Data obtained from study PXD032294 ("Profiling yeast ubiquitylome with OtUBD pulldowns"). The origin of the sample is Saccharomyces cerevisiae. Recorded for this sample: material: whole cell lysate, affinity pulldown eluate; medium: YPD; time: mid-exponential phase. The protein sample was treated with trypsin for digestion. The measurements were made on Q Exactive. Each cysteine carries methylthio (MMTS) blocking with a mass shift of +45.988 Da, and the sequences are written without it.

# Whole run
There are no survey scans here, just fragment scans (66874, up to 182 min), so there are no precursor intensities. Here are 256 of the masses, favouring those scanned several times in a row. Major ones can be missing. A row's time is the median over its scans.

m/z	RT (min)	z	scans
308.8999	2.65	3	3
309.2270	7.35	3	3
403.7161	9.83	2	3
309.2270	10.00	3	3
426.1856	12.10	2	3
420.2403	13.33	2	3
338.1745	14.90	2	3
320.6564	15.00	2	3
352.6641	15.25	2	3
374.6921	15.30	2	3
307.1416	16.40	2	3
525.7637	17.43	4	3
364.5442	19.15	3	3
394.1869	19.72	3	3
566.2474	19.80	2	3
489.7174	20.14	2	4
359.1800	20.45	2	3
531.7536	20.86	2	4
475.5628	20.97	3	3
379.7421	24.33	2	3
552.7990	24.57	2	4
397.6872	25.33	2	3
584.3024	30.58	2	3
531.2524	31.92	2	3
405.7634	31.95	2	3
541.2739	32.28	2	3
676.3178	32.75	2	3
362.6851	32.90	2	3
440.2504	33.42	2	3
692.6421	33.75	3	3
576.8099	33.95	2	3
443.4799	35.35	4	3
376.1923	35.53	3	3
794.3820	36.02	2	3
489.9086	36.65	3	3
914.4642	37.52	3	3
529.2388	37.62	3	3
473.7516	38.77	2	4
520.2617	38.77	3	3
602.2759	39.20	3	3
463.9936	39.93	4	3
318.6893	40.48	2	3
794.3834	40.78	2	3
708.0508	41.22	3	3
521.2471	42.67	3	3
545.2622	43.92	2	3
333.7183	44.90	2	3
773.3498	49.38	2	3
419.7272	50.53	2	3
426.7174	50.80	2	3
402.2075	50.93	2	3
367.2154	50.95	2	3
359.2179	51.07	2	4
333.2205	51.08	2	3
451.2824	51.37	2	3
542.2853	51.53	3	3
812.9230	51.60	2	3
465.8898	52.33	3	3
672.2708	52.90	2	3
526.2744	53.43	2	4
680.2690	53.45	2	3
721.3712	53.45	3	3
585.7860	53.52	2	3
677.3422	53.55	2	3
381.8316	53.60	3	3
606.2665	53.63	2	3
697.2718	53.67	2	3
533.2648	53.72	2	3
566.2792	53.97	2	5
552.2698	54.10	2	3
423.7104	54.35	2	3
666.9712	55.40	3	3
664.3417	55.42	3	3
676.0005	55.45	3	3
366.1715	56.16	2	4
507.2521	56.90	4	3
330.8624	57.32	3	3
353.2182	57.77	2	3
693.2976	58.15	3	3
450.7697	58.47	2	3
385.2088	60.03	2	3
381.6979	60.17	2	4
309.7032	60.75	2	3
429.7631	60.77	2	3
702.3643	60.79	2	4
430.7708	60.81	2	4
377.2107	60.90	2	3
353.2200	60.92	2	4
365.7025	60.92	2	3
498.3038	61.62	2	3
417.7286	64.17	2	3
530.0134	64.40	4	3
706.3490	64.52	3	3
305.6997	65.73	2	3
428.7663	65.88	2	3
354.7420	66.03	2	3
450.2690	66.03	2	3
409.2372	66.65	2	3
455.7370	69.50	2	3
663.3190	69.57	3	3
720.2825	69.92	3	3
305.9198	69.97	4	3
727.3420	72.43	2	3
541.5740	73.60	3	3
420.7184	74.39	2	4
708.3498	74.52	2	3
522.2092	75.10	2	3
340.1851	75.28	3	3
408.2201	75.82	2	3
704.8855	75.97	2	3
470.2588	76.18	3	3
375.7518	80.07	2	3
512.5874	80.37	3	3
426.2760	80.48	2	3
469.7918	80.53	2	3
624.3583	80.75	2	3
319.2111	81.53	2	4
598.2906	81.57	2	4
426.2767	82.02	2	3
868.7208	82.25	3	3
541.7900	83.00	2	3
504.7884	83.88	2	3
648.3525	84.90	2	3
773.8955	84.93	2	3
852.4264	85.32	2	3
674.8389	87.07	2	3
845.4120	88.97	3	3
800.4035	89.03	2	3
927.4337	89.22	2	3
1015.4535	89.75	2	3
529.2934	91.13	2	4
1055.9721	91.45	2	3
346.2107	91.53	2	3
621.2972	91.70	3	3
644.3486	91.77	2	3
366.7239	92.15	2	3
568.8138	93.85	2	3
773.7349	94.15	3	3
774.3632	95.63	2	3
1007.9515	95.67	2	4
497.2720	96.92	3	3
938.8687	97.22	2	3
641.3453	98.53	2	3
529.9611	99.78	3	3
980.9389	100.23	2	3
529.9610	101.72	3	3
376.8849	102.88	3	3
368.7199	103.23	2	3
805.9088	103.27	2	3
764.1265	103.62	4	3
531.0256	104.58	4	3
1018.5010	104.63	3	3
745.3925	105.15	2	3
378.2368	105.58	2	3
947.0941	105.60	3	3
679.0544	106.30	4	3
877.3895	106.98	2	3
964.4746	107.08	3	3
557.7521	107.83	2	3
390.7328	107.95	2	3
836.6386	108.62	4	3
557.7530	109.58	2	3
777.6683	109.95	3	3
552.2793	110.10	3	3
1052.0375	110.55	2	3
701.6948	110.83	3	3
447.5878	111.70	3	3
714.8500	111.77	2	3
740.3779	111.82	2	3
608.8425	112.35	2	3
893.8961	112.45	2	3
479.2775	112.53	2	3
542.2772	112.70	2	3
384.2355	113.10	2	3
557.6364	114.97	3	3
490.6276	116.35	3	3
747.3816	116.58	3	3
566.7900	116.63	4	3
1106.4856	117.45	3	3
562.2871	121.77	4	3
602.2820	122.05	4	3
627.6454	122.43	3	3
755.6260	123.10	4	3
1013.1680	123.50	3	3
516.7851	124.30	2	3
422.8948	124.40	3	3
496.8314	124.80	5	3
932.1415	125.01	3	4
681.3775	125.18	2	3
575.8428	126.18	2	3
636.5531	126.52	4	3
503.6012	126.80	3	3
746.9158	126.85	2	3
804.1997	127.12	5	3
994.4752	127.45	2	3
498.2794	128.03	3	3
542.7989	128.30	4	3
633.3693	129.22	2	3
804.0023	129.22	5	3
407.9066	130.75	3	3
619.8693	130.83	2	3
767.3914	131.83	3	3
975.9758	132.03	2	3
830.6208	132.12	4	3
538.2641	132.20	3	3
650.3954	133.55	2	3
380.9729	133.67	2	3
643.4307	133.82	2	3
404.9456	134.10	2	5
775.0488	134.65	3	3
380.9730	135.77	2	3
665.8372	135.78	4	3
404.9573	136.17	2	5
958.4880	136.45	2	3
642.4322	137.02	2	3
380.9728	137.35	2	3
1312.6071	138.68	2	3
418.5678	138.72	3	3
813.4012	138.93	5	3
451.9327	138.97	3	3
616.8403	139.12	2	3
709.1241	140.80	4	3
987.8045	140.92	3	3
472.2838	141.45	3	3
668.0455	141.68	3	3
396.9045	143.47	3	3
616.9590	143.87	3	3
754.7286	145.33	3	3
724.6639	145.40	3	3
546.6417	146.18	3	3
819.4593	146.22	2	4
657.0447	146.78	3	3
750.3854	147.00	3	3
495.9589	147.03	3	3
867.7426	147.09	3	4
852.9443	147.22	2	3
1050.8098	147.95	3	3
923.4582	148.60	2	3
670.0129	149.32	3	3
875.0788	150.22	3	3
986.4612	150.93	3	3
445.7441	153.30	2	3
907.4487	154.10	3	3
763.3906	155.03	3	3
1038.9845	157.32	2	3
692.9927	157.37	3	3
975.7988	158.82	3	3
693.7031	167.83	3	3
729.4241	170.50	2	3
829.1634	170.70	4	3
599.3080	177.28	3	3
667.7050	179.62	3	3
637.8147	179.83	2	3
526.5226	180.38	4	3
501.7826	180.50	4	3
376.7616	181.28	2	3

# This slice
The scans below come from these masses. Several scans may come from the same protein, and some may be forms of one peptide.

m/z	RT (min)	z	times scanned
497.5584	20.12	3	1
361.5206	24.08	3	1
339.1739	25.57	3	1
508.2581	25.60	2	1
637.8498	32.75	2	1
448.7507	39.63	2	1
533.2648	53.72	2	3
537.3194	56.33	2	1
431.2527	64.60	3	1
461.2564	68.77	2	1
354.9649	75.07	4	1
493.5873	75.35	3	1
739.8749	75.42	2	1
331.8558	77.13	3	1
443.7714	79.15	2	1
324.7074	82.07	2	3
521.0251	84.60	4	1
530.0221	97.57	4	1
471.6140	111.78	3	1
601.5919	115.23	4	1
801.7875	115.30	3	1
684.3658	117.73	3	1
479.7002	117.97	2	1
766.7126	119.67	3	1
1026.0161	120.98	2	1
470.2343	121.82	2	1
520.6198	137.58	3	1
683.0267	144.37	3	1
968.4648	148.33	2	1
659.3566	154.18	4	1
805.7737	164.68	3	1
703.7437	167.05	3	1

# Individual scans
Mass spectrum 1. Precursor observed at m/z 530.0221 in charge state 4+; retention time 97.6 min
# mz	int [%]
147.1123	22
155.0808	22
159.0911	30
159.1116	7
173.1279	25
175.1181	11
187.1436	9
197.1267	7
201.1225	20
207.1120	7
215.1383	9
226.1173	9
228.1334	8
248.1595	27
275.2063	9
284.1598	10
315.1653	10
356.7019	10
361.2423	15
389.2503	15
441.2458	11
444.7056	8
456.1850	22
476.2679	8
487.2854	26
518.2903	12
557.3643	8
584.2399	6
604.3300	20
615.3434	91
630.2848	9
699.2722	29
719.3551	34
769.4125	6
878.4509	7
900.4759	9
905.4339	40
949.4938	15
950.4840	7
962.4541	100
What each peak is:
| m/z | ion |
|---|---|
| 173.1279 | a2+ |
| 175.1181 | y1+ |
| 201.1225 | b2+ |
| 356.7019 | y6++ |
| 389.2503 | y3+ |
| 518.2903 | y4+ |
| 615.3434 | y5+ |
| 630.2848 | b5+ |
| 769.4125 | y7+ |
Peptide call: SLEHYDKLSFQGPPETLR (0.90)
Source protein: Eukaryotic translation initiation factor 3 subunit C (NIP1, P32497)

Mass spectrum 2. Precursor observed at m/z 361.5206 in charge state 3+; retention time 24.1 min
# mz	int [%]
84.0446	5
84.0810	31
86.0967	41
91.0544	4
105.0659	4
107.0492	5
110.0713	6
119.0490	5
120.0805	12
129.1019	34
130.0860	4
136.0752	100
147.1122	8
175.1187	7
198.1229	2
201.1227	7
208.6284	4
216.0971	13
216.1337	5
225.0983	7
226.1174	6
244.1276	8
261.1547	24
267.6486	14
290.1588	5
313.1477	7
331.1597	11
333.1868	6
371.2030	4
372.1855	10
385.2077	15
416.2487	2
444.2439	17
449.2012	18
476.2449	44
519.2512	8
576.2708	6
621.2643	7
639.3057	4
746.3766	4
What each peak is:
| m/z | ion |
|---|---|
| 84.0446 | imm. Q-NH3 |
| 84.0810 | imm. K-NH3 |
| 86.0967 | imm. L/I |
| 129.1019 | y1-H2O+ |
| 130.0860 | y1-NH3+ |
| 136.0752 | imm. Y |
| 147.1122 | y1+ |
| 198.1229 | b2-H2O+ |
| 216.0971 | SQ internal |
| 216.1337 | b2+ |
| 244.1276 | y2-NH3+ |
| 261.1547 | y2+ |
| 313.1477 | b3-H2O+ |
| 331.1597 | b3+ |
| 371.2030 | y3-H2O+ |
| 372.1855 | y3-NH3+ |
| 416.2487 | a4+ |
| 444.2439 | b4+ |
| 476.2449 | y4+ |
| 639.3057 | y5+ |
Peptide call: SKDLYSQNK (0.99)
Source protein: Ribose-phosphate pyrophosphokinase 1 (PRS1, P32895)

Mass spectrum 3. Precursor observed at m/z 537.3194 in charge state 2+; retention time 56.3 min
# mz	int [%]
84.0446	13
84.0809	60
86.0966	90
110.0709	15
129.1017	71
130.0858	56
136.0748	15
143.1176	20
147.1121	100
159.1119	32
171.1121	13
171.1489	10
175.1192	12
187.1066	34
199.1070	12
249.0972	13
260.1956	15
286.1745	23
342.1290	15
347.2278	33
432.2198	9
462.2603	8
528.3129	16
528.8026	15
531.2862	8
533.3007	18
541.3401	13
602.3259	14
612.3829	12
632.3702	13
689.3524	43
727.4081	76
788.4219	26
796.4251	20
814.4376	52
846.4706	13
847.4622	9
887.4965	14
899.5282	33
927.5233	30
What each peak is:
| m/z | ion |
|---|---|
| 84.0809 | imm. K-NH3 |
| 86.0966 | imm. L/I |
| 129.1017 | y1-H2O+ |
| 130.0858 | y1-NH3+ |
| 147.1121 | y1+ |
| 260.1956 | y2+ |
| 286.1745 | TAL internal |
| 347.2278 | y3+ |
| 462.2603 | y4+ |
| 528.3129 | prec-H2O++ |
| 528.8026 | prec-NH3++ |
| 541.3401 | b5+ |
| 612.3829 | b6+ |
| 727.4081 | b7+ |
| 796.4251 | b8-H2O+ |
| 814.4376 | b8+ |
| 899.5282 | y9-H2O+ |
| 927.5233 | b9+ |
Peptide call: RVTALADSLK (0.99)
Source protein: Ribose-phosphate pyrophosphokinase 1 (PRS1, P32895)

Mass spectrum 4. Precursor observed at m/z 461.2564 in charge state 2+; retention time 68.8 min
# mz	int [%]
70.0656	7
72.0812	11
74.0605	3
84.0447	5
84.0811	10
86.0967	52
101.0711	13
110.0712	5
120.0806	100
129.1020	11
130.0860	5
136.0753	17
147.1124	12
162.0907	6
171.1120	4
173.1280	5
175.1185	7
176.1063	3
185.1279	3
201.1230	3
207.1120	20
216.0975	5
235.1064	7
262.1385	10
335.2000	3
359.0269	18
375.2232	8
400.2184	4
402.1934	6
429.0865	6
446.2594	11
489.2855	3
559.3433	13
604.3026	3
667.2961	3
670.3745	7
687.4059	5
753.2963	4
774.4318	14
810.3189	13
What each peak is:
| m/z | ion |
|---|---|
| 84.0447 | imm. Q-NH3 |
| 84.0811 | imm. K-NH3 |
| 86.0967 | imm. L/I |
| 101.0711 | imm. Q |
| 120.0806 | imm. F |
| 129.1020 | y1-H2O+ |
| 130.0860 | y1-NH3+ |
| 147.1124 | y1+ |
| 185.1279 | LA internal |
| 207.1120 | a2+ |
| 216.0975 | SQ internal |
| 235.1064 | b2+ |
| 262.1385 | y2+ |
| 335.2000 | y6-H2O++ |
| 375.2232 | y3+ |
| 400.2184 | SQLA internal |
| 446.2594 | y4+ |
| 559.3433 | y5+ |
| 670.3745 | y6-NH3+ |
| 687.4059 | y6+ |
| 774.4318 | y7+ |
Peptide call: FSQLALDK (0.99)
Source protein: Minichromosome maintenance protein 5 (MCM5, P29496)

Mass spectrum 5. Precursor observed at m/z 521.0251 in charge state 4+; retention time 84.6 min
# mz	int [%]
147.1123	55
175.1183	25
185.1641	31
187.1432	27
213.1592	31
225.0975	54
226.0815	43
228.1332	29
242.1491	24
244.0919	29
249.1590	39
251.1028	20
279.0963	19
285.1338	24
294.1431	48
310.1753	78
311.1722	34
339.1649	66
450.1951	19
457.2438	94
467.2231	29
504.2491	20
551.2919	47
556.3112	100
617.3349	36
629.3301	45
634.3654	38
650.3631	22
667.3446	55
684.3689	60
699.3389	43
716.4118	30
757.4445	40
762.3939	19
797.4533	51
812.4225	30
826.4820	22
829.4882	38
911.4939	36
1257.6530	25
What each peak is:
| m/z | ion |
|---|---|
| 175.1183 | y1+ |
| 249.1590 | a2+ |
| 617.3349 | y5-NH3+ |
| 629.3301 | y11++ |
| 634.3654 | y5+ |
| 684.3689 | y12-H2O++ |
| 716.4118 | y6-NH3+ |
| 1257.6530 | y11+ |
Peptide call: LYSAFNKPPSNEVFSKPR (0.60)
Source protein: Myosin-4 (MYO4, P32492), if the peptide is right

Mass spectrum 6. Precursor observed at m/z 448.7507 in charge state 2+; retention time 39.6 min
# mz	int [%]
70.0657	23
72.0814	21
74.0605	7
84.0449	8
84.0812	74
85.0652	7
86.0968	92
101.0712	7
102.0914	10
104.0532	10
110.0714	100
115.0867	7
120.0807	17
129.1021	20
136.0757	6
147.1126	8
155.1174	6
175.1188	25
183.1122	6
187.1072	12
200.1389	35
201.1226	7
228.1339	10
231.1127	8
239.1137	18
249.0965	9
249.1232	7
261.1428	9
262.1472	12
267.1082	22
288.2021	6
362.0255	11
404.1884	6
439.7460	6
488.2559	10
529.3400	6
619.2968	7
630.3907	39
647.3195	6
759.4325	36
What each peak is:
| m/z | ion |
|---|---|
| 74.0605 | imm. T |
| 84.0449 | imm. E-H2O |
| 86.0968 | imm. L/I |
| 101.0712 | imm. Q |
| 110.0714 | imm. H |
| 175.1188 | y1+ |
| 239.1137 | a2+ |
| 249.0965 | b2-H2O+ |
| 267.1082 | b2+ |
| 288.2021 | y2+ |
| 439.7460 | prec-H2O++ |
| 529.3400 | y4+ |
| 630.3907 | y5+ |
| 759.4325 | y6+ |
Peptide call: HETIQLR (0.99)
Source protein: Minichromosome maintenance protein 5 (MCM5, P29496)

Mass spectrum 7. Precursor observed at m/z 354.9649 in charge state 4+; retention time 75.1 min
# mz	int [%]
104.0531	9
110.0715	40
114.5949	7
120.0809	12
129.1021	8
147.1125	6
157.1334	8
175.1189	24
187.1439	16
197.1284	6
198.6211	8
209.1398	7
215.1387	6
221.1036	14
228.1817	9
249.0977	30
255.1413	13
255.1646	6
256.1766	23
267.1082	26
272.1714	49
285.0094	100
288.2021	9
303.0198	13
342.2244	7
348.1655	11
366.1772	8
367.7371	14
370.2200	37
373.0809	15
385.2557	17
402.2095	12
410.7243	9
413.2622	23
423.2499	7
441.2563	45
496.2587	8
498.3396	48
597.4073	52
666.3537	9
What each peak is:
| m/z | ion |
|---|---|
| 110.0715 | imm. H |
| 120.0809 | b2-NH3++ |
| 175.1189 | y1+ |
| 228.1817 | a2+ |
| 249.0977 | EH-H2O internal |
| 256.1766 | b2+ |
| 267.1082 | EH internal |
| 272.1714 | y2+ |
| 342.2244 | a3+ |
| 348.1655 | EHV-H2O internal |
| 366.1772 | EHV internal |
| 367.7371 | y6++ |
| 370.2200 | b3+ |
| 385.2557 | y3+ |
| 402.2095 | b7-NH3++ |
| 410.7243 | b7++ |
| 413.2622 | a4+ |
| 423.2499 | b4-H2O+ |
| 441.2563 | b4+ |
| 498.3396 | y4+ |
| 597.4073 | y5+ |
| 666.3537 | b6-NH3+ |
Peptide call: RVNAIEHVIIPR (0.99)
Source protein: V-type proton ATPase subunit D (VMA8, P32610)

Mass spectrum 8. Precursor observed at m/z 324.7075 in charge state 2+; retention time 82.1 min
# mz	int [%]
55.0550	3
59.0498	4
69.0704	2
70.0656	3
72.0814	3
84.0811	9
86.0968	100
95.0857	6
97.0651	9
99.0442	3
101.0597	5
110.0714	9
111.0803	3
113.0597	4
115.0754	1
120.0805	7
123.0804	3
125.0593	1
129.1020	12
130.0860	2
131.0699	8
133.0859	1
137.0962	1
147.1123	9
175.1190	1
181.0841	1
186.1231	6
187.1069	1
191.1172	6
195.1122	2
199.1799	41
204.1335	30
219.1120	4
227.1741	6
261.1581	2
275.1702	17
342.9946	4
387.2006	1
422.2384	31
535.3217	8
What each peak is: nothing assigned
Peptide call: none found

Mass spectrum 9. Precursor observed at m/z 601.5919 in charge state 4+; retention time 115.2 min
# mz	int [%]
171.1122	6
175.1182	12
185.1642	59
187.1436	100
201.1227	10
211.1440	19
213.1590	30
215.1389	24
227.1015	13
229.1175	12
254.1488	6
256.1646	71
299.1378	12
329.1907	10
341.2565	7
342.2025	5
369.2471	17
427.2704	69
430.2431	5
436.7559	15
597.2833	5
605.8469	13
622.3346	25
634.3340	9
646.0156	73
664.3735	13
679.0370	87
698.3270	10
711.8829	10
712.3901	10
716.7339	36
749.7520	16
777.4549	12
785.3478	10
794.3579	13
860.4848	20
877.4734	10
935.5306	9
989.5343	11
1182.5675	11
What each peak is:
| m/z | ion |
|---|---|
| 171.1122 | VA internal |
| 175.1182 | y1+ |
| 185.1642 | VI-CO internal |
| 201.1227 | ID-CO internal |
| 213.1590 | VI internal |
| 229.1175 | ID internal |
| 256.1646 | b3+ |
| 329.1907 | y3+ |
| 369.2471 | b4+ |
| 427.2704 | y8++ |
| 605.8469 | y11++ |
| 622.3346 | y17+++ |
| 646.0156 | y18+++ |
| 679.0370 | y19+++ |
| 711.8829 | y13++ |
| 712.3901 | y13++ M+1 |
| 716.7339 | y20+++ |
| 749.7520 | y21+++ |
Peptide call: GVVIVAATNRPDEIDAALLRPGR (0.90)
Source protein: ATPase family gene 2 protein (AFG2, P32794)

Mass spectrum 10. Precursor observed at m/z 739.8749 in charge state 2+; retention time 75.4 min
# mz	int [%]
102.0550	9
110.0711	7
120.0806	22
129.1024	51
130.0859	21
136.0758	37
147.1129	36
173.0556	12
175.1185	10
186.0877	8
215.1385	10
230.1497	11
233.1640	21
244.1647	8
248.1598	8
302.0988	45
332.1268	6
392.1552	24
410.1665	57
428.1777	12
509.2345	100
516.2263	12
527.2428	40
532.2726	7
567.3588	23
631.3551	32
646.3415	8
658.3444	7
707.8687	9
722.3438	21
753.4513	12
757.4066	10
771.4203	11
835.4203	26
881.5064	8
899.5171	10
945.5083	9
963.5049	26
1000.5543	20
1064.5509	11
What each peak is:
| m/z | ion |
|---|---|
| 102.0550 | imm. E |
| 129.1024 | y1-H2O+ |
| 130.0859 | y1-NH3+ |
| 147.1129 | y1+ |
| 173.0556 | b2+ |
| 302.0988 | b3+ |
| 516.2263 | b5+ |
| 707.8687 | prec-CH4SO++ |
| 722.3438 | y6+ |
| 757.4066 | b7+ |
| 771.4203 | y7-CH4SO+ |
| 835.4203 | y7+ |
| 899.5171 | y8-CH4SO+ |
| 945.5083 | y8-H2O+ |
| 963.5049 | y8+ |
| 1064.5509 | y9+ |
Peptide call: GDEITKLEEAM[Oxidation]VK (0.99)
Source protein: Eukaryotic translation initiation factor 3 subunit C (NIP1, P32497)

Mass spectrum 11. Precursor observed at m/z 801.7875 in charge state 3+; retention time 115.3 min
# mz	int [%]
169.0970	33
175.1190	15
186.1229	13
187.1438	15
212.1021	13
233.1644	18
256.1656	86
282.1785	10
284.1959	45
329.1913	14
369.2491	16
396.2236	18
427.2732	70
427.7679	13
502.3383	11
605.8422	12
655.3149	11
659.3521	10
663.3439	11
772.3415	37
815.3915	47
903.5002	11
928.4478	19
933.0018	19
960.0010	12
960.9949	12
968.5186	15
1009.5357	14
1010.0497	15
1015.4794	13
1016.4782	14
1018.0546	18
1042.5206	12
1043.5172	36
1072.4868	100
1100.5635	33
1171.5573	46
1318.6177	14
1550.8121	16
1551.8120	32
The same neutral mass as scan 9, in a different charge state and at about the same time. Recurring here: scan 9's b3+, b4+, y1+, y3+, y8++ and y11++.
What each peak is:
| m/z | ion |
|---|---|
| 175.1190 | y1+ |
| 256.1656 | b3+ |
| 284.1959 | IVA internal |
| 329.1913 | y3+ |
| 369.2491 | b4+ |
| 427.2732 | y8++ |
| 605.8422 | y11++ |
| 903.5002 | b18++ |
| 933.0018 | y17++ |
| 960.0010 | y18-NH3++ |
| 968.5186 | y18++ |
| 1009.5357 | y19-NH3++ |
| 1018.0546 | y19++ |
| 1550.8121 | b15+ |
Peptide call: GVVIVAATNRPDEIDAALLRPGR (0.90)
Source protein: ATPase family gene 2 protein (AFG2, P32794)

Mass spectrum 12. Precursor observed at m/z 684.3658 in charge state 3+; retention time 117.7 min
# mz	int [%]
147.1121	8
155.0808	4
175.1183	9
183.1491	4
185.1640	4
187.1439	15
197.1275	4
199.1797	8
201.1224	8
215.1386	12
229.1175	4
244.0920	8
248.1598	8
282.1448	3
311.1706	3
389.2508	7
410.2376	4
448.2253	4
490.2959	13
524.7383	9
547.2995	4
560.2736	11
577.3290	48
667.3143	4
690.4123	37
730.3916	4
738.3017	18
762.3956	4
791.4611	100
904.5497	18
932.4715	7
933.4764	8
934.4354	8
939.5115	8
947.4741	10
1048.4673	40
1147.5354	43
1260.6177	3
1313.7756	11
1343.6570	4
What each peak is:
| m/z | ion |
|---|---|
| 175.1183 | y1+ |
| 187.1439 | IT-CO internal |
| 197.1275 | PV internal |
| 201.1224 | LS internal |
| 215.1386 | IT internal |
| 229.1175 | EV internal |
| 244.0920 | b3+ |
| 311.1706 | PVN internal |
| 389.2508 | y3+ |
| 410.2376 | PVNV internal |
| 490.2959 | y4+ |
| 524.7383 | b10++ |
| 577.3290 | y5+ |
| 690.4123 | y6+ |
| 738.3017 | b7+ |
| 791.4611 | y7+ |
| 904.5497 | y8+ |
| 1048.4673 | b10+ |
| 1147.5354 | b11+ |
| 1260.6177 | b12+ |
| 1313.7756 | y12+ |
| 1343.6570 | b13-H2O+ |
Peptide call: AGDEEVHPVNVITLSTTIR (0.99)
Source protein: ATPase family gene 2 protein (AFG2, P32794)

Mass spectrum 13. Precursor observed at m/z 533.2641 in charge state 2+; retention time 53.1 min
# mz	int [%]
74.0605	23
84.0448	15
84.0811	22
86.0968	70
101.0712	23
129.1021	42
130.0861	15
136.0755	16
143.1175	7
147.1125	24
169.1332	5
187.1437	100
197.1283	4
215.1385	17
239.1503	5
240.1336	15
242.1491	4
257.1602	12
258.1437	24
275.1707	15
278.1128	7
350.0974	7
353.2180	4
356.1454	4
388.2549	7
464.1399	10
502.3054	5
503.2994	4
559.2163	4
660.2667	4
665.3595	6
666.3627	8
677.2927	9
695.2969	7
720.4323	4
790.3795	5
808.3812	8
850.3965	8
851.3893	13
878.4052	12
What each peak is:
| m/z | ion |
|---|---|
| 84.0448 | imm. E-H2O |
| 84.0811 | imm. K-NH3 |
| 86.0968 | imm. L/I |
| 240.1336 | b2-H2O+ |
| 258.1437 | b2+ |
| 353.2180 | b3-H2O+ |
| 677.2927 | y5-H2O+ |
| 695.2969 | y5+ |
| 790.3795 | y6-H2O+ |
| 808.3812 | y6+ |
Peptide call: EKIEDEFR (0.90)
Source protein: Peroxisomal membrane protein PEX14 (PEX14, P53112)

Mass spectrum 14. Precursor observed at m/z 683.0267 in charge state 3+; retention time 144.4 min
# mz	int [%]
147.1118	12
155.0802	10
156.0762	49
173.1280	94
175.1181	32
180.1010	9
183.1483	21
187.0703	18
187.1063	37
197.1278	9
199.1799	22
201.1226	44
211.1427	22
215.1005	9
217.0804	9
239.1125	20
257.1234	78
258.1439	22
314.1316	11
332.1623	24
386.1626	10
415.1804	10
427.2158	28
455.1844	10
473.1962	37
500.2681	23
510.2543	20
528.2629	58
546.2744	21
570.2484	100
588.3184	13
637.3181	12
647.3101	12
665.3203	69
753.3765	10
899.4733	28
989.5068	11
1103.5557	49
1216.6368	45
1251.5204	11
What each peak is:
| m/z | ion |
|---|---|
| 173.1280 | a2+ |
| 175.1181 | y1+ |
| 201.1226 | b2+ |
| 258.1439 | b3+ |
| 332.1623 | LM[Oxidation]A internal |
| 500.2681 | b5+ |
| 588.3184 | y4+ |
| 647.3101 | b6+ |
| 989.5068 | y8+ |
| 1103.5557 | y9+ |
| 1216.6368 | y10+ |
Peptide call: SLGELM[Oxidation]AIINSTNVHYIR (0.99)
Source protein: Myosin-4 (MYO4, P32492)

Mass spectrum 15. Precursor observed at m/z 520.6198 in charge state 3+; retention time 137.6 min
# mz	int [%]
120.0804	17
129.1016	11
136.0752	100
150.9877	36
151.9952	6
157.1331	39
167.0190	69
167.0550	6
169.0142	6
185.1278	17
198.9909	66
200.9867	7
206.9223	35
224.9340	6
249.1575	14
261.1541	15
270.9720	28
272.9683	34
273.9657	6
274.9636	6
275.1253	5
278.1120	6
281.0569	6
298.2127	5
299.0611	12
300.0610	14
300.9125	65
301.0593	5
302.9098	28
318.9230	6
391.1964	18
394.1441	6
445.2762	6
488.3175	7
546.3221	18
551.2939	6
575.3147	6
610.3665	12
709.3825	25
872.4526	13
What each peak is:
| m/z | ion |
|---|---|
| 129.1016 | y1-H2O+ |
| 136.0752 | imm. Y |
| 157.1331 | a2+ |
| 185.1278 | b2+ |
| 261.1541 | y2+ |
| 298.2127 | b3+ |
| 391.1964 | LYN internal |
| 445.2762 | y4+ |
| 546.3221 | y5+ |
| 575.3147 | b5+ |
| 709.3825 | y6+ |
| 872.4526 | y7+ |
Peptide call: AILYNIYYTALNK (0.99)
Source protein: Eukaryotic translation initiation factor 3 subunit C (NIP1, P32497)

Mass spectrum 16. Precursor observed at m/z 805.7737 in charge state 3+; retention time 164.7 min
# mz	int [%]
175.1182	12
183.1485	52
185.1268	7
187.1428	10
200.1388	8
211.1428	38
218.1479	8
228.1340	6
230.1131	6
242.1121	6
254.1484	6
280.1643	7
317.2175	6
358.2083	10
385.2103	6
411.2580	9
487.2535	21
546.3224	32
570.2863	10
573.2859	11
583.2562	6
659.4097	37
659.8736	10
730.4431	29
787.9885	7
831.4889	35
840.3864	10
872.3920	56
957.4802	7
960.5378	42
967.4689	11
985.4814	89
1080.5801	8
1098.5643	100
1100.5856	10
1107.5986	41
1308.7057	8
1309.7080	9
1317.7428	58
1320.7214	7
What each peak is:
| m/z | ion |
|---|---|
| 183.1485 | IP-CO internal |
| 185.1268 | AI internal |
| 200.1388 | y2-H2O+ |
| 211.1428 | IP internal |
| 218.1479 | y2+ |
| 228.1340 | QV internal |
| 230.1131 | TQ internal |
| 317.2175 | y3+ |
| 358.2083 | PLF internal |
| 487.2535 | PLFE internal |
| 546.3224 | y5+ |
| 573.2859 | b5+ |
| 659.4097 | y6+ |
| 730.4431 | y7+ |
| 831.4889 | y8+ |
| 872.3920 | b8+ |
| 957.4802 | a9+ |
| 960.5378 | y9+ |
| 967.4689 | b9-H2O+ |
| 985.4814 | b9+ |
| 1098.5643 | b10+ |
| 1107.5986 | y10+ |
| 1308.7057 | b12+ |
| 1309.7080 | b12+ M+1 |
| 1317.7428 | y12+ |
Peptide call: KLSDEPSDIIPLFETAITQVAK (0.99)
Source protein: Minichromosome maintenance protein 5 (MCM5, P29496)

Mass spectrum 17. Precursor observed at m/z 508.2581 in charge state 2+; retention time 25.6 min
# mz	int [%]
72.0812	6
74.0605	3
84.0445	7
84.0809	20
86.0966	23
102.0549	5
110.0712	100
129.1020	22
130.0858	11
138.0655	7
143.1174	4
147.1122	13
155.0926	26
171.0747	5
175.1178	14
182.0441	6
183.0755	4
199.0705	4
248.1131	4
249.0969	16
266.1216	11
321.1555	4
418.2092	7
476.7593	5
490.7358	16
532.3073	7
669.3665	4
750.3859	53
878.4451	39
What each peak is:
| m/z | ion |
|---|---|
| 84.0445 | imm. Q-NH3 |
| 86.0966 | imm. L/I |
| 110.0712 | imm. H |
| 175.1178 | y1+ |
| 248.1131 | b2-H2O+ |
| 249.0969 | b2-NH3+ |
| 266.1216 | b2+ |
| 321.1555 | y2-NH3+ |
| 750.3859 | y6+ |
| 878.4451 | y7+ |
Peptide call: HQGQNIYR (0.90)
Source protein: Minichromosome maintenance protein 5 (MCM5, P29496)

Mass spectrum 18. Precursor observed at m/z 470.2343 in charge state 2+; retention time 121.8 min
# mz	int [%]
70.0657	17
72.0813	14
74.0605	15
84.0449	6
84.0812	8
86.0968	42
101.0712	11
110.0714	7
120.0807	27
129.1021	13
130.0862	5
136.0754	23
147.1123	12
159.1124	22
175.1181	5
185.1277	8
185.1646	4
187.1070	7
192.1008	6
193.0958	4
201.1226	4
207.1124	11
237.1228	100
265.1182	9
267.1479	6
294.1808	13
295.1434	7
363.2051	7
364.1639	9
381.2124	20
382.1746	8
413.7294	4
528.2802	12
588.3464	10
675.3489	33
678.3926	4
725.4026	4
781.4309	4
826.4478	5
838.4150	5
What each peak is:
| m/z | ion |
|---|---|
| 74.0605 | a1+ |
| 84.0812 | imm. K-NH3 |
| 120.0807 | imm. F |
| 129.1021 | y1-H2O+ |
| 130.0862 | y1-NH3+ |
| 136.0754 | imm. Y |
| 147.1123 | y1+ |
| 237.1228 | a2+ |
| 265.1182 | b2+ |
| 267.1479 | FF-CO internal |
| 294.1808 | y2+ |
| 295.1434 | FF internal |
| 363.2051 | y3-H2O+ |
| 364.1639 | FFS-H2O internal |
| 381.2124 | y3+ |
| 382.1746 | FFS internal |
| 528.2802 | y4+ |
| 675.3489 | y5+ |
| 838.4150 | y6+ |
Peptide call: TYFFSFK (0.99)
Source protein: Eukaryotic translation initiation factor 3 subunit C (NIP1, P32497)

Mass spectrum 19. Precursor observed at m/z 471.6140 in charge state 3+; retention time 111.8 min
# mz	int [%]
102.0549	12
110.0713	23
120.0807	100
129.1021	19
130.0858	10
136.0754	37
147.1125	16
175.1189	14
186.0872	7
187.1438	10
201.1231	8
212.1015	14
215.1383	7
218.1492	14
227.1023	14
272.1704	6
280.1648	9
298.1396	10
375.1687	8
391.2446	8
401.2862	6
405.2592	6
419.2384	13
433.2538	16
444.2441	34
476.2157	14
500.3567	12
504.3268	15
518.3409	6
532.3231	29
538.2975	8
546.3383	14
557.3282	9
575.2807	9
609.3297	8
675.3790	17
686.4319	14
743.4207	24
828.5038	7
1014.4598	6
What each peak is:
| m/z | ion |
|---|---|
| 102.0549 | imm. E |
| 129.1021 | y1-H2O+ |
| 130.0858 | y1-NH3+ |
| 136.0754 | imm. Y |
| 147.1125 | y1+ |
| 201.1231 | y2-NH3+ |
| 218.1492 | y2+ |
| 298.1396 | PEA internal |
| 391.2446 | a3+ |
| 419.2384 | b3+ |
| 444.2441 | y4+ |
| 504.3268 | a4+ |
| 532.3231 | b4+ |
| 557.3282 | y5+ |
| 743.4207 | b6+ |
Peptide call: RYVIPNILPEAK (0.99)
Source protein: Peroxisomal membrane protein PEX14 (PEX14, P53112)

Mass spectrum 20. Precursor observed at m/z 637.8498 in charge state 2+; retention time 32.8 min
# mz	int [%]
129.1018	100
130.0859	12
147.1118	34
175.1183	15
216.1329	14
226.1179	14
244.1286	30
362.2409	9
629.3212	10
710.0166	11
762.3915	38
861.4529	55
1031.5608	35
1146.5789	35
What each peak is:
| m/z | ion |
|---|---|
| 129.1018 | y1-H2O+ |
| 130.0859 | y1-NH3+ |
| 147.1118 | y1+ |
| 216.1329 | a2+ |
| 226.1179 | b2-H2O+ |
| 244.1286 | b2+ |
| 362.2409 | y3+ |
| 629.3212 | prec-NH3++ |
| 762.3915 | y7+ |
| 861.4529 | y8+ |
| 1031.5608 | y10+ |
| 1146.5789 | y11+ |
Peptide call: KDGIVGDEVSKK (0.99)
Source protein: Peroxisomal membrane protein PEX14 (PEX14, P53112)

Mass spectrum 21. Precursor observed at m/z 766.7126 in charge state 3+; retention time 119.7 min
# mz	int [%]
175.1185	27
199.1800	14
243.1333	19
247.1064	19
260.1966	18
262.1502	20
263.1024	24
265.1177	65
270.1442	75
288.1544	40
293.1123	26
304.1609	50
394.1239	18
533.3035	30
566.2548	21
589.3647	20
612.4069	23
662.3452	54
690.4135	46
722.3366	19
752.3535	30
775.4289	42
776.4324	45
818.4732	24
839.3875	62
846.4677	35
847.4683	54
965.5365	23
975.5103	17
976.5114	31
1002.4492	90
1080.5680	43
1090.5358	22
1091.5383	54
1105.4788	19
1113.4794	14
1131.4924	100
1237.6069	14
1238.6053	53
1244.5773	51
What each peak is:
| m/z | ion |
|---|---|
| 175.1185 | y1+ |
| 262.1502 | y2+ |
| 394.1239 | b3+ |
| 589.3647 | y5+ |
| 690.4135 | y6+ |
| 722.3366 | b6+ |
| 818.4732 | y7+ |
| 965.5365 | y8+ |
| 1080.5680 | y9+ |
| 1105.4788 | b10+ |
Peptide call: YDDLKSPGDNIDFQTTILSR (0.99)
Source protein: Minichromosome maintenance protein 5 (MCM5, P29496)

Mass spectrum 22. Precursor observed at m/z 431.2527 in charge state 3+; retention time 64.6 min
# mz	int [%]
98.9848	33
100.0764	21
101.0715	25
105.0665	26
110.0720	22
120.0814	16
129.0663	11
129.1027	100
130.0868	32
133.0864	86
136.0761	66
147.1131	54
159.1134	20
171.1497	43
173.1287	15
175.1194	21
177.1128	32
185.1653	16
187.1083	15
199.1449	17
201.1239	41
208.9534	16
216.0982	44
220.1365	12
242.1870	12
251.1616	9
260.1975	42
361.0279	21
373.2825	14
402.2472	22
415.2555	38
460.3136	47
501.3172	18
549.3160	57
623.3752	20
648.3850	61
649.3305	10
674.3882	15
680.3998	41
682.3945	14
What each peak is:
| m/z | ion |
|---|---|
| 101.0715 | imm. Q |
| 129.1027 | y1-H2O+ |
| 130.0868 | y1-NH3+ |
| 136.0761 | imm. Y |
| 147.1131 | y1+ |
| 177.1128 | b4-NH3++ |
| 242.1870 | b2+ |
| 260.1975 | y2+ |
| 373.2825 | y3+ |
| 460.3136 | y4+ |
| 623.3752 | y5+ |
| 680.3998 | y6+ |
Peptide call: LKGANQGYSLLK (0.90)
Source protein: V-type proton ATPase subunit D (VMA8, P32610)

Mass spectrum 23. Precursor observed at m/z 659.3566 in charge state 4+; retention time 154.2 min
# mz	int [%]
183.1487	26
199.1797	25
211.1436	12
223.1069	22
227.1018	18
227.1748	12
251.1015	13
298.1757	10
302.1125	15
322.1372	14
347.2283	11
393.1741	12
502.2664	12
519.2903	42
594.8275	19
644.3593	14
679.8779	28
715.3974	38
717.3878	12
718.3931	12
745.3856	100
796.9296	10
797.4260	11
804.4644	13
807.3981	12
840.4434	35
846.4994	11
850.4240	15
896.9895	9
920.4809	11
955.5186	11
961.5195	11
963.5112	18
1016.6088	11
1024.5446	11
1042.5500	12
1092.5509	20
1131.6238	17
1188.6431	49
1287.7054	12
What each peak is:
| m/z | ion |
|---|---|
| 183.1487 | LP-CO internal |
| 211.1436 | LP internal |
| 223.1069 | SY-CO internal |
| 227.1018 | PE internal |
| 251.1015 | SY internal |
| 298.1757 | PLS internal |
| 322.1372 | SYA internal |
| 347.2283 | y3+ |
| 393.1741 | SYAA internal |
| 502.2664 | b4-NH3+ |
| 519.2903 | b4+ |
| 594.8275 | y11++ |
| 644.3593 | y12++ |
| 679.8779 | y13++ |
| 715.3974 | y14++ |
| 717.3878 | a6+ |
| 718.3931 | y6+ |
| 745.3856 | b6+ |
| 796.9296 | y15++ |
| 797.4260 | y15++ M+1 |
| 840.4434 | y16++ |
| 846.4994 | y7+ |
| 896.9895 | y17++ |
| 955.5186 | b8+ |
| 961.5195 | y8+ |
| 1024.5446 | b9-H2O+ |
| 1042.5500 | b9+ |
| 1131.6238 | y10+ |
| 1188.6431 | y11+ |
| 1287.7054 | y12+ |
Peptide call: KYNLPEPLSYAAVGGLDKEIESLK (0.99)
Source protein: ATPase family gene 2 protein (AFG2, P32794)

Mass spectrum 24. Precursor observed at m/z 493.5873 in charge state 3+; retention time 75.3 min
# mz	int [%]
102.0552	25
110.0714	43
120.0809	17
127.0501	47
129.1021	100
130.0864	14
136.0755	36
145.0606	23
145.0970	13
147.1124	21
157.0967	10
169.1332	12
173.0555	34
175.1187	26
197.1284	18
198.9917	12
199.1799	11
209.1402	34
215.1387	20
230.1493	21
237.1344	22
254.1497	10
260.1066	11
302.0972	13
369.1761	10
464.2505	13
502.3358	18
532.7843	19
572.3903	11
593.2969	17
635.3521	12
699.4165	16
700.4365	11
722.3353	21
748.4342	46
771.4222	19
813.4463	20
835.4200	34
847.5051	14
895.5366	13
The same neutral mass as scan 10, at another charge and at about the same time. Recurring here: that scan's b2+, b3+, y1+, y6+ and y7+.
What each peak is:
| m/z | ion |
|---|---|
| 102.0552 | imm. E |
| 129.1021 | y1-H2O+ |
| 130.0864 | y1-NH3+ |
| 145.0606 | a2+ |
| 147.1124 | y1+ |
| 173.0555 | b2+ |
| 302.0972 | b3+ |
| 464.2505 | y4+ |
| 532.7843 | y9++ |
| 593.2969 | y5+ |
| 722.3353 | y6+ |
| 771.4222 | y7-CH4SO+ |
| 835.4200 | y7+ |
Peptide call: GDEITKLEEAM[Oxidation]VK (0.99)
Source protein: Eukaryotic translation initiation factor 3 subunit C (NIP1, P32497)

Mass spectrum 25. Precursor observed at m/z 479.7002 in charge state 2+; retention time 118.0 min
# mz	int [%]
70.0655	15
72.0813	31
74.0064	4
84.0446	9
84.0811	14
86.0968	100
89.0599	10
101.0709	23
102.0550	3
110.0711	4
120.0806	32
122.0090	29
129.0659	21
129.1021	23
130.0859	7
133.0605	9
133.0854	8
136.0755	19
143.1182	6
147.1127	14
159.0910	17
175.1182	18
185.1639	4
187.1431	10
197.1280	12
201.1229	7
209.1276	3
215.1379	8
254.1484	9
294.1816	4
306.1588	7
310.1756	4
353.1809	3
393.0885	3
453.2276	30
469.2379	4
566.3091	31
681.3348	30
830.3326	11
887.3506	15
What each peak is:
| m/z | ion |
|---|---|
| 86.0968 | imm. L/I |
| 101.0709 | a2+ |
| 120.0806 | imm. F |
| 129.0659 | b2+ |
| 175.1182 | y1+ |
| 306.1588 | y2+ |
| 393.0885 | b4+ |
| 453.2276 | y3+ |
| 566.3091 | y4+ |
| 681.3348 | y5+ |
| 830.3326 | y6+ |
| 887.3506 | y7+ |
Peptide call: AGCDIFMR (0.99)
Source protein: Translation initiation factor eIF2B subunit alpha (GCN3, P14741)

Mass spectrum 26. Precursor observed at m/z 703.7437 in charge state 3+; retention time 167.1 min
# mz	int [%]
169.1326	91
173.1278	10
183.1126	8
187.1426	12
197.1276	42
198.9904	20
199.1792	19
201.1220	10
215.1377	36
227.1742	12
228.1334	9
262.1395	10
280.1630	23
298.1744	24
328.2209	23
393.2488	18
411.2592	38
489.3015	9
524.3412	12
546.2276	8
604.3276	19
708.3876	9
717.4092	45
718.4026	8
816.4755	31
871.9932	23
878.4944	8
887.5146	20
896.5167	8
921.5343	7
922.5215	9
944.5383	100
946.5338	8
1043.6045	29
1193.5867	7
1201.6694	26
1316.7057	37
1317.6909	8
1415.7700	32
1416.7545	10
What each peak is:
| m/z | ion |
|---|---|
| 169.1326 | PV-CO internal |
| 173.1278 | VT-CO internal |
| 183.1126 | VT-H2O internal |
| 187.1426 | TL-CO internal |
| 197.1276 | PV internal |
| 199.1792 | LI-CO internal |
| 201.1220 | VT internal |
| 215.1377 | TL internal |
| 227.1742 | LI internal |
| 228.1334 | AVG internal |
| 262.1395 | y2+ |
| 280.1630 | PVT-H2O internal |
| 298.1744 | PVT internal |
| 328.2209 | TLI internal |
| 411.2592 | IPVT internal |
| 489.3015 | y4+ |
| 524.3412 | PVTLI internal |
| 604.3276 | y5+ |
| 708.3876 | y14++ |
| 717.4092 | y6+ |
| 816.4755 | y7+ |
| 871.9932 | y17++ |
| 887.5146 | y8+ |
| 921.5343 | y18++ |
| 944.5383 | y9+ |
| 1043.6045 | y10+ |
| 1201.6694 | y12+ |
| 1316.7057 | y13+ |
| 1415.7700 | y14+ |
Peptide call: GIPVTLIVDSAVGAVIDKVDK (0.99)
Source protein: Translation initiation factor eIF2B subunit alpha (GCN3, P14741)

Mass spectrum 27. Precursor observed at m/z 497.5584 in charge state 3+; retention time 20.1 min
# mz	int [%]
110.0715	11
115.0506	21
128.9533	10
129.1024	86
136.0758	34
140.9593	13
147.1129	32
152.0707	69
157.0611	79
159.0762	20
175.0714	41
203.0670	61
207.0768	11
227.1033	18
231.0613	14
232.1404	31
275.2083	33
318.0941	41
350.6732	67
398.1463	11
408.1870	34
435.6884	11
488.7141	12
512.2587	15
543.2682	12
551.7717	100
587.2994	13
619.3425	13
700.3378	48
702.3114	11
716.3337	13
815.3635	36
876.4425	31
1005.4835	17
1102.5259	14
What each peak is:
| m/z | ion |
|---|---|
| 129.1024 | y1-H2O+ |
| 147.1129 | y1+ |
| 175.0714 | a2+ |
| 203.0670 | b2+ |
| 275.2083 | y2+ |
| 318.0941 | b3+ |
| 551.7717 | y9++ |
| 587.2994 | y10++ |
| 619.3425 | y5+ |
| 702.3114 | y12++ |
| 876.4425 | y7+ |
| 1005.4835 | y8+ |
| 1102.5259 | y9+ |
Peptide call: SDDAPEEQNTEKK (0.99)
Source protein: Myosin-4 (MYO4, P32492)

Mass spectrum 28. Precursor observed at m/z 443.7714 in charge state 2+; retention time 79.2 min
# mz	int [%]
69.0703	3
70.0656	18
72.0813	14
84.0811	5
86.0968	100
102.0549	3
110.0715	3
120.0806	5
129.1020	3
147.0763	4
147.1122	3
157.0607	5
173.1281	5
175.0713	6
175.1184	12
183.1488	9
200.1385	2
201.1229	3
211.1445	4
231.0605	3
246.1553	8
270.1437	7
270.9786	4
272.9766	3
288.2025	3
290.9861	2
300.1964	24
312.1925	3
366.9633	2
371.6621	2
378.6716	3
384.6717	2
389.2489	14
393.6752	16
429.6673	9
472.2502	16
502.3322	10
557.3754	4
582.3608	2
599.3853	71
What each peak is:
| m/z | ion |
|---|---|
| 70.0656 | imm. P |
| 86.0968 | imm. L/I |
| 147.0763 | a2+ |
| 157.0607 | b2-H2O+ |
| 173.1281 | SI-CO internal |
| 175.0713 | b2+ |
| 175.1184 | y1+ |
| 183.1488 | IP-CO internal |
| 201.1229 | SI internal |
| 211.1445 | IP internal |
| 270.1437 | b3-H2O+ |
| 288.2025 | y2+ |
| 300.1964 | y5++ |
| 312.1925 | PIT internal |
| 389.2489 | y3+ |
| 502.3322 | y4+ |
| 582.3608 | y5-NH3+ |
| 599.3853 | y5+ |
Peptide call: SSIPITIR (0.99)
Source protein: Minichromosome maintenance protein 5 (MCM5, P29496)

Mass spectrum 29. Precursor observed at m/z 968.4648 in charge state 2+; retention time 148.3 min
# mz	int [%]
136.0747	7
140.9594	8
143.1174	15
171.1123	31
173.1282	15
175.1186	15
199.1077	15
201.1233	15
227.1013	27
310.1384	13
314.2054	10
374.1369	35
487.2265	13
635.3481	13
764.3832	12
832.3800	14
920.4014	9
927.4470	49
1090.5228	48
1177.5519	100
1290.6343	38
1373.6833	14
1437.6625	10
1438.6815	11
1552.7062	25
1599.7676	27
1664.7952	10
What each peak is:
| m/z | ion |
|---|---|
| 136.0747 | imm. Y |
| 143.1174 | a2+ |
| 171.1123 | b2+ |
| 173.1282 | LS-CO internal |
| 175.1186 | y1+ |
| 199.1077 | TP internal |
| 201.1233 | LS internal |
| 227.1013 | PE internal |
| 374.1369 | PEM[Oxidation] internal |
| 635.3481 | y5+ |
| 764.3832 | y6+ |
| 832.3800 | y13++ |
| 927.4470 | y7+ |
| 1090.5228 | y8+ |
| 1177.5519 | y9+ |
| 1290.6343 | y10+ |
| 1437.6625 | y11+ |
| 1599.7676 | y13-CH4SO+ |
Peptide call: GITPEM[Oxidation]LSYYEEFALR at M+1 (0.99)
Source protein: ATPase family gene 2 protein (AFG2, P32794)

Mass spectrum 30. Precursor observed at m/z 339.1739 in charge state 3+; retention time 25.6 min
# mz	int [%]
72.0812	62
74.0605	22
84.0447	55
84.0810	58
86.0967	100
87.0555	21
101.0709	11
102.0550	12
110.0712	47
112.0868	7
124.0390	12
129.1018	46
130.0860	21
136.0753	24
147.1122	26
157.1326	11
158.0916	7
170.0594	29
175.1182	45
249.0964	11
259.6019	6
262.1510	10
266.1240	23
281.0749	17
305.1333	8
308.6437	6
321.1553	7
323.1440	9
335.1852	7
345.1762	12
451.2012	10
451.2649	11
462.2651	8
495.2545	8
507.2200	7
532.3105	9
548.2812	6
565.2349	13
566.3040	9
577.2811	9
What each peak is:
| m/z | ion |
|---|---|
| 84.0447 | imm. Q-NH3 |
| 86.0967 | imm. L/I |
| 87.0555 | imm. N |
| 101.0709 | imm. Q |
| 110.0712 | imm. H |
| 112.0868 | imm. R-NH3 |
| 136.0753 | imm. Y |
| 158.0916 | y1-NH3+ |
| 175.1182 | y1+ |
| 249.0964 | b2-NH3+ |
| 266.1240 | b2+ |
| 305.1333 | b3-H2O+ |
| 321.1553 | y2-NH3+ |
| 323.1440 | b3+ |
| 451.2012 | b4+ |
| 451.2649 | y3+ |
| 548.2812 | y4-NH3+ |
Peptide call: HQGQNIYR (0.95)
Source protein: Minichromosome maintenance protein 5 (MCM5, P29496)

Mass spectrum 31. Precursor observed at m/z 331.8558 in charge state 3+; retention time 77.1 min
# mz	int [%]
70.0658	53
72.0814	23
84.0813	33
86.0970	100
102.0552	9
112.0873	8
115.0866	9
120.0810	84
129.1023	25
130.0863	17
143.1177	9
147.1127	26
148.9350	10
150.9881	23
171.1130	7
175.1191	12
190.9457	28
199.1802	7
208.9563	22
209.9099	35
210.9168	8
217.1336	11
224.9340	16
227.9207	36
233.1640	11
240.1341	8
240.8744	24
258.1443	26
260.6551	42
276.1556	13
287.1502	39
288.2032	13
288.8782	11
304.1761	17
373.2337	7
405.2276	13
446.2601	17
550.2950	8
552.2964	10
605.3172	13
What each peak is:
| m/z | ion |
|---|---|
| 70.0658 | imm. P |
| 84.0813 | imm. K-NH3 |
| 86.0970 | imm. L/I |
| 102.0552 | imm. E |
| 112.0873 | imm. R-NH3 |
| 120.0810 | imm. F |
| 129.1023 | y1-H2O+ |
| 130.0863 | y1-NH3+ |
| 143.1177 | GL-CO internal |
| 147.1127 | y1+ |
| 171.1130 | GL internal |
| 258.1443 | y2-H2O+ |
| 276.1556 | y2+ |
| 287.1502 | b2-NH3+ |
| 304.1761 | b2+ |
| 373.2337 | a3+ |
| 446.2601 | y4+ |
| 605.3172 | b5+ |
Peptide call: FRPFGLEK (0.99)
Source protein: Homocysteine/cysteine synthase (HSU1, Q12198)

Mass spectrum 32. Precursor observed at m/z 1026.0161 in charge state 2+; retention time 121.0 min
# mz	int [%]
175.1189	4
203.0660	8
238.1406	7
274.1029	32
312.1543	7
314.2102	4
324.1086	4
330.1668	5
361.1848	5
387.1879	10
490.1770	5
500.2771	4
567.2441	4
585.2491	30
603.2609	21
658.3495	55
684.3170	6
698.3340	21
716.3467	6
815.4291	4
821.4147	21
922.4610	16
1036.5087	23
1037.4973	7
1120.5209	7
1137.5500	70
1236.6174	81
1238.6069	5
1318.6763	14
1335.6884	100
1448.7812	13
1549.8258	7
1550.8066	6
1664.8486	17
What each peak is:
| m/z | ion |
|---|---|
| 175.1189 | y1+ |
| 203.0660 | b2+ |
| 274.1029 | b3+ |
| 312.1543 | IDT-H2O internal |
| 330.1668 | IDT internal |
| 361.1848 | y3+ |
| 387.1879 | b4+ |
| 585.2491 | b6-H2O+ |
| 603.2609 | b6+ |
| 658.3495 | y6+ |
| 698.3340 | b7-H2O+ |
| 716.3467 | b7+ |
| 821.4147 | y7+ |
| 922.4610 | y8+ |
| 1036.5087 | y9+ |
| 1120.5209 | y10-NH3+ |
| 1137.5500 | y10+ |
| 1236.6174 | y11+ |
| 1318.6763 | y12-NH3+ |
| 1335.6884 | y12+ |
| 1448.7812 | y13+ |
| 1549.8258 | y14+ |
| 1664.8486 | y15+ |
Peptide call: SDAIDTIVVTNTYPISGER (0.99)
Source protein: Ribose-phosphate pyrophosphokinase 1 (PRS1, P32895)

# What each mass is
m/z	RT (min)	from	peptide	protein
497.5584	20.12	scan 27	SDDAPEEQNTEKK	MYO4
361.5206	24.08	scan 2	SKDLYSQNK	PRS1
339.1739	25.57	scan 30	HQGQNIYR	MCM5
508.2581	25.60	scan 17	HQGQNIYR	MCM5
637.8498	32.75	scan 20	KDGIVGDEVSKK	PEX14
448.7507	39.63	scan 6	HETIQLR	MCM5
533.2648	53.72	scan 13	EKIEDEFR	PEX14
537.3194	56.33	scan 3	RVTALADSLK	PRS1
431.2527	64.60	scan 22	LKGANQGYSLLK	VMA8
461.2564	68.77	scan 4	FSQLALDK	MCM5
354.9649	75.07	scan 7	RVNAIEHVIIPR	VMA8
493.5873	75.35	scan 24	GDEITKLEEAM[Oxidation]VK	NIP1
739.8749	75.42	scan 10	GDEITKLEEAM[Oxidation]VK	NIP1
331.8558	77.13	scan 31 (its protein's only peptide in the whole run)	FRPFGLEK	HSU1 (rests on one peptide)
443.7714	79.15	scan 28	SSIPITIR	MCM5
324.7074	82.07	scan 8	unknown	-
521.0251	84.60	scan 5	LYSAFNKPPSNEVFSKPR (uncertain)	MYO4, if the peptide is right
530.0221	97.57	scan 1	SLEHYDKLSFQGPPETLR	NIP1
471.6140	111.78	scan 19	RYVIPNILPEAK	PEX14
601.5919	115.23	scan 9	GVVIVAATNRPDEIDAALLRPGR	AFG2
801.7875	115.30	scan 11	GVVIVAATNRPDEIDAALLRPGR	AFG2
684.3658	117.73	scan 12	AGDEEVHPVNVITLSTTIR	AFG2
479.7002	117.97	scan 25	AGCDIFMR	GCN3
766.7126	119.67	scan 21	YDDLKSPGDNIDFQTTILSR	MCM5
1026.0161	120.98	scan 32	SDAIDTIVVTNTYPISGER	PRS1
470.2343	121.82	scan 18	TYFFSFK	NIP1
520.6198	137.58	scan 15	AILYNIYYTALNK	NIP1
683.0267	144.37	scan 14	SLGELM[Oxidation]AIINSTNVHYIR	MYO4
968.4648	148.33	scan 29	GITPEM[Oxidation]LSYYEEFALR at M+1	AFG2
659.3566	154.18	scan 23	KYNLPEPLSYAAVGGLDKEIESLK	AFG2
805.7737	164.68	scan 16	KLSDEPSDIIPLFETAITQVAK	MCM5
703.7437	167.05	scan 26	GIPVTLIVDSAVGAVIDKVDK	GCN3

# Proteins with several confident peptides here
- Scans 1, 10, 15, 18 and 24: 4 peptides of Eukaryotic translation initiation factor 3 subunit C (NIP1, P32497). These scans cover residues 502-514, 655-672, 724-730 and 781-793 of its 812 residues.
- Scans 2, 3 and 32: 3 peptides of Ribose-phosphate pyrophosphokinase 1 (PRS1, P32895). These scans cover residues 177-186, 199-207 and 370-388 of its 427 residues.
- Scans 4, 6, 16, 17, 21, 28 and 30: 6 peptides of Minichromosome maintenance protein 5 (MCM5, P29496). These scans cover residues 78-99, 530-549, 644-651, 743-750 and 758-772 of its 775 residues.
- Scans 7 and 22: 2 peptides of V-type proton ATPase subunit D (VMA8, P32610). These scans cover residues 22-33 and 169-180 of its 256 residues.
- Scans 9, 11, 12, 23 and 29: 4 peptides of ATPase family gene 2 protein (AFG2, P32794). These scans cover residues 85-103, 235-258, 652-674 and 760-775 of its 780 residues.
- Scans 13, 19 and 20: 3 peptides of Peroxisomal membrane protein PEX14 (PEX14, P53112). These scans cover residues 56-67, 117-128 and 189-196 of its 341 residues.
- Scans 14 and 27: 2 peptides of Myosin-4 (MYO4, P32492). These scans cover residues 613-625 and 646-663 of its 1471 residues. Scan 5 may belong here too.
- Scans 25 and 26: 2 peptides of Translation initiation factor eIF2B subunit alpha (GCN3, P14741). These scans cover residues 68-75 and 173-193 of its 305 residues.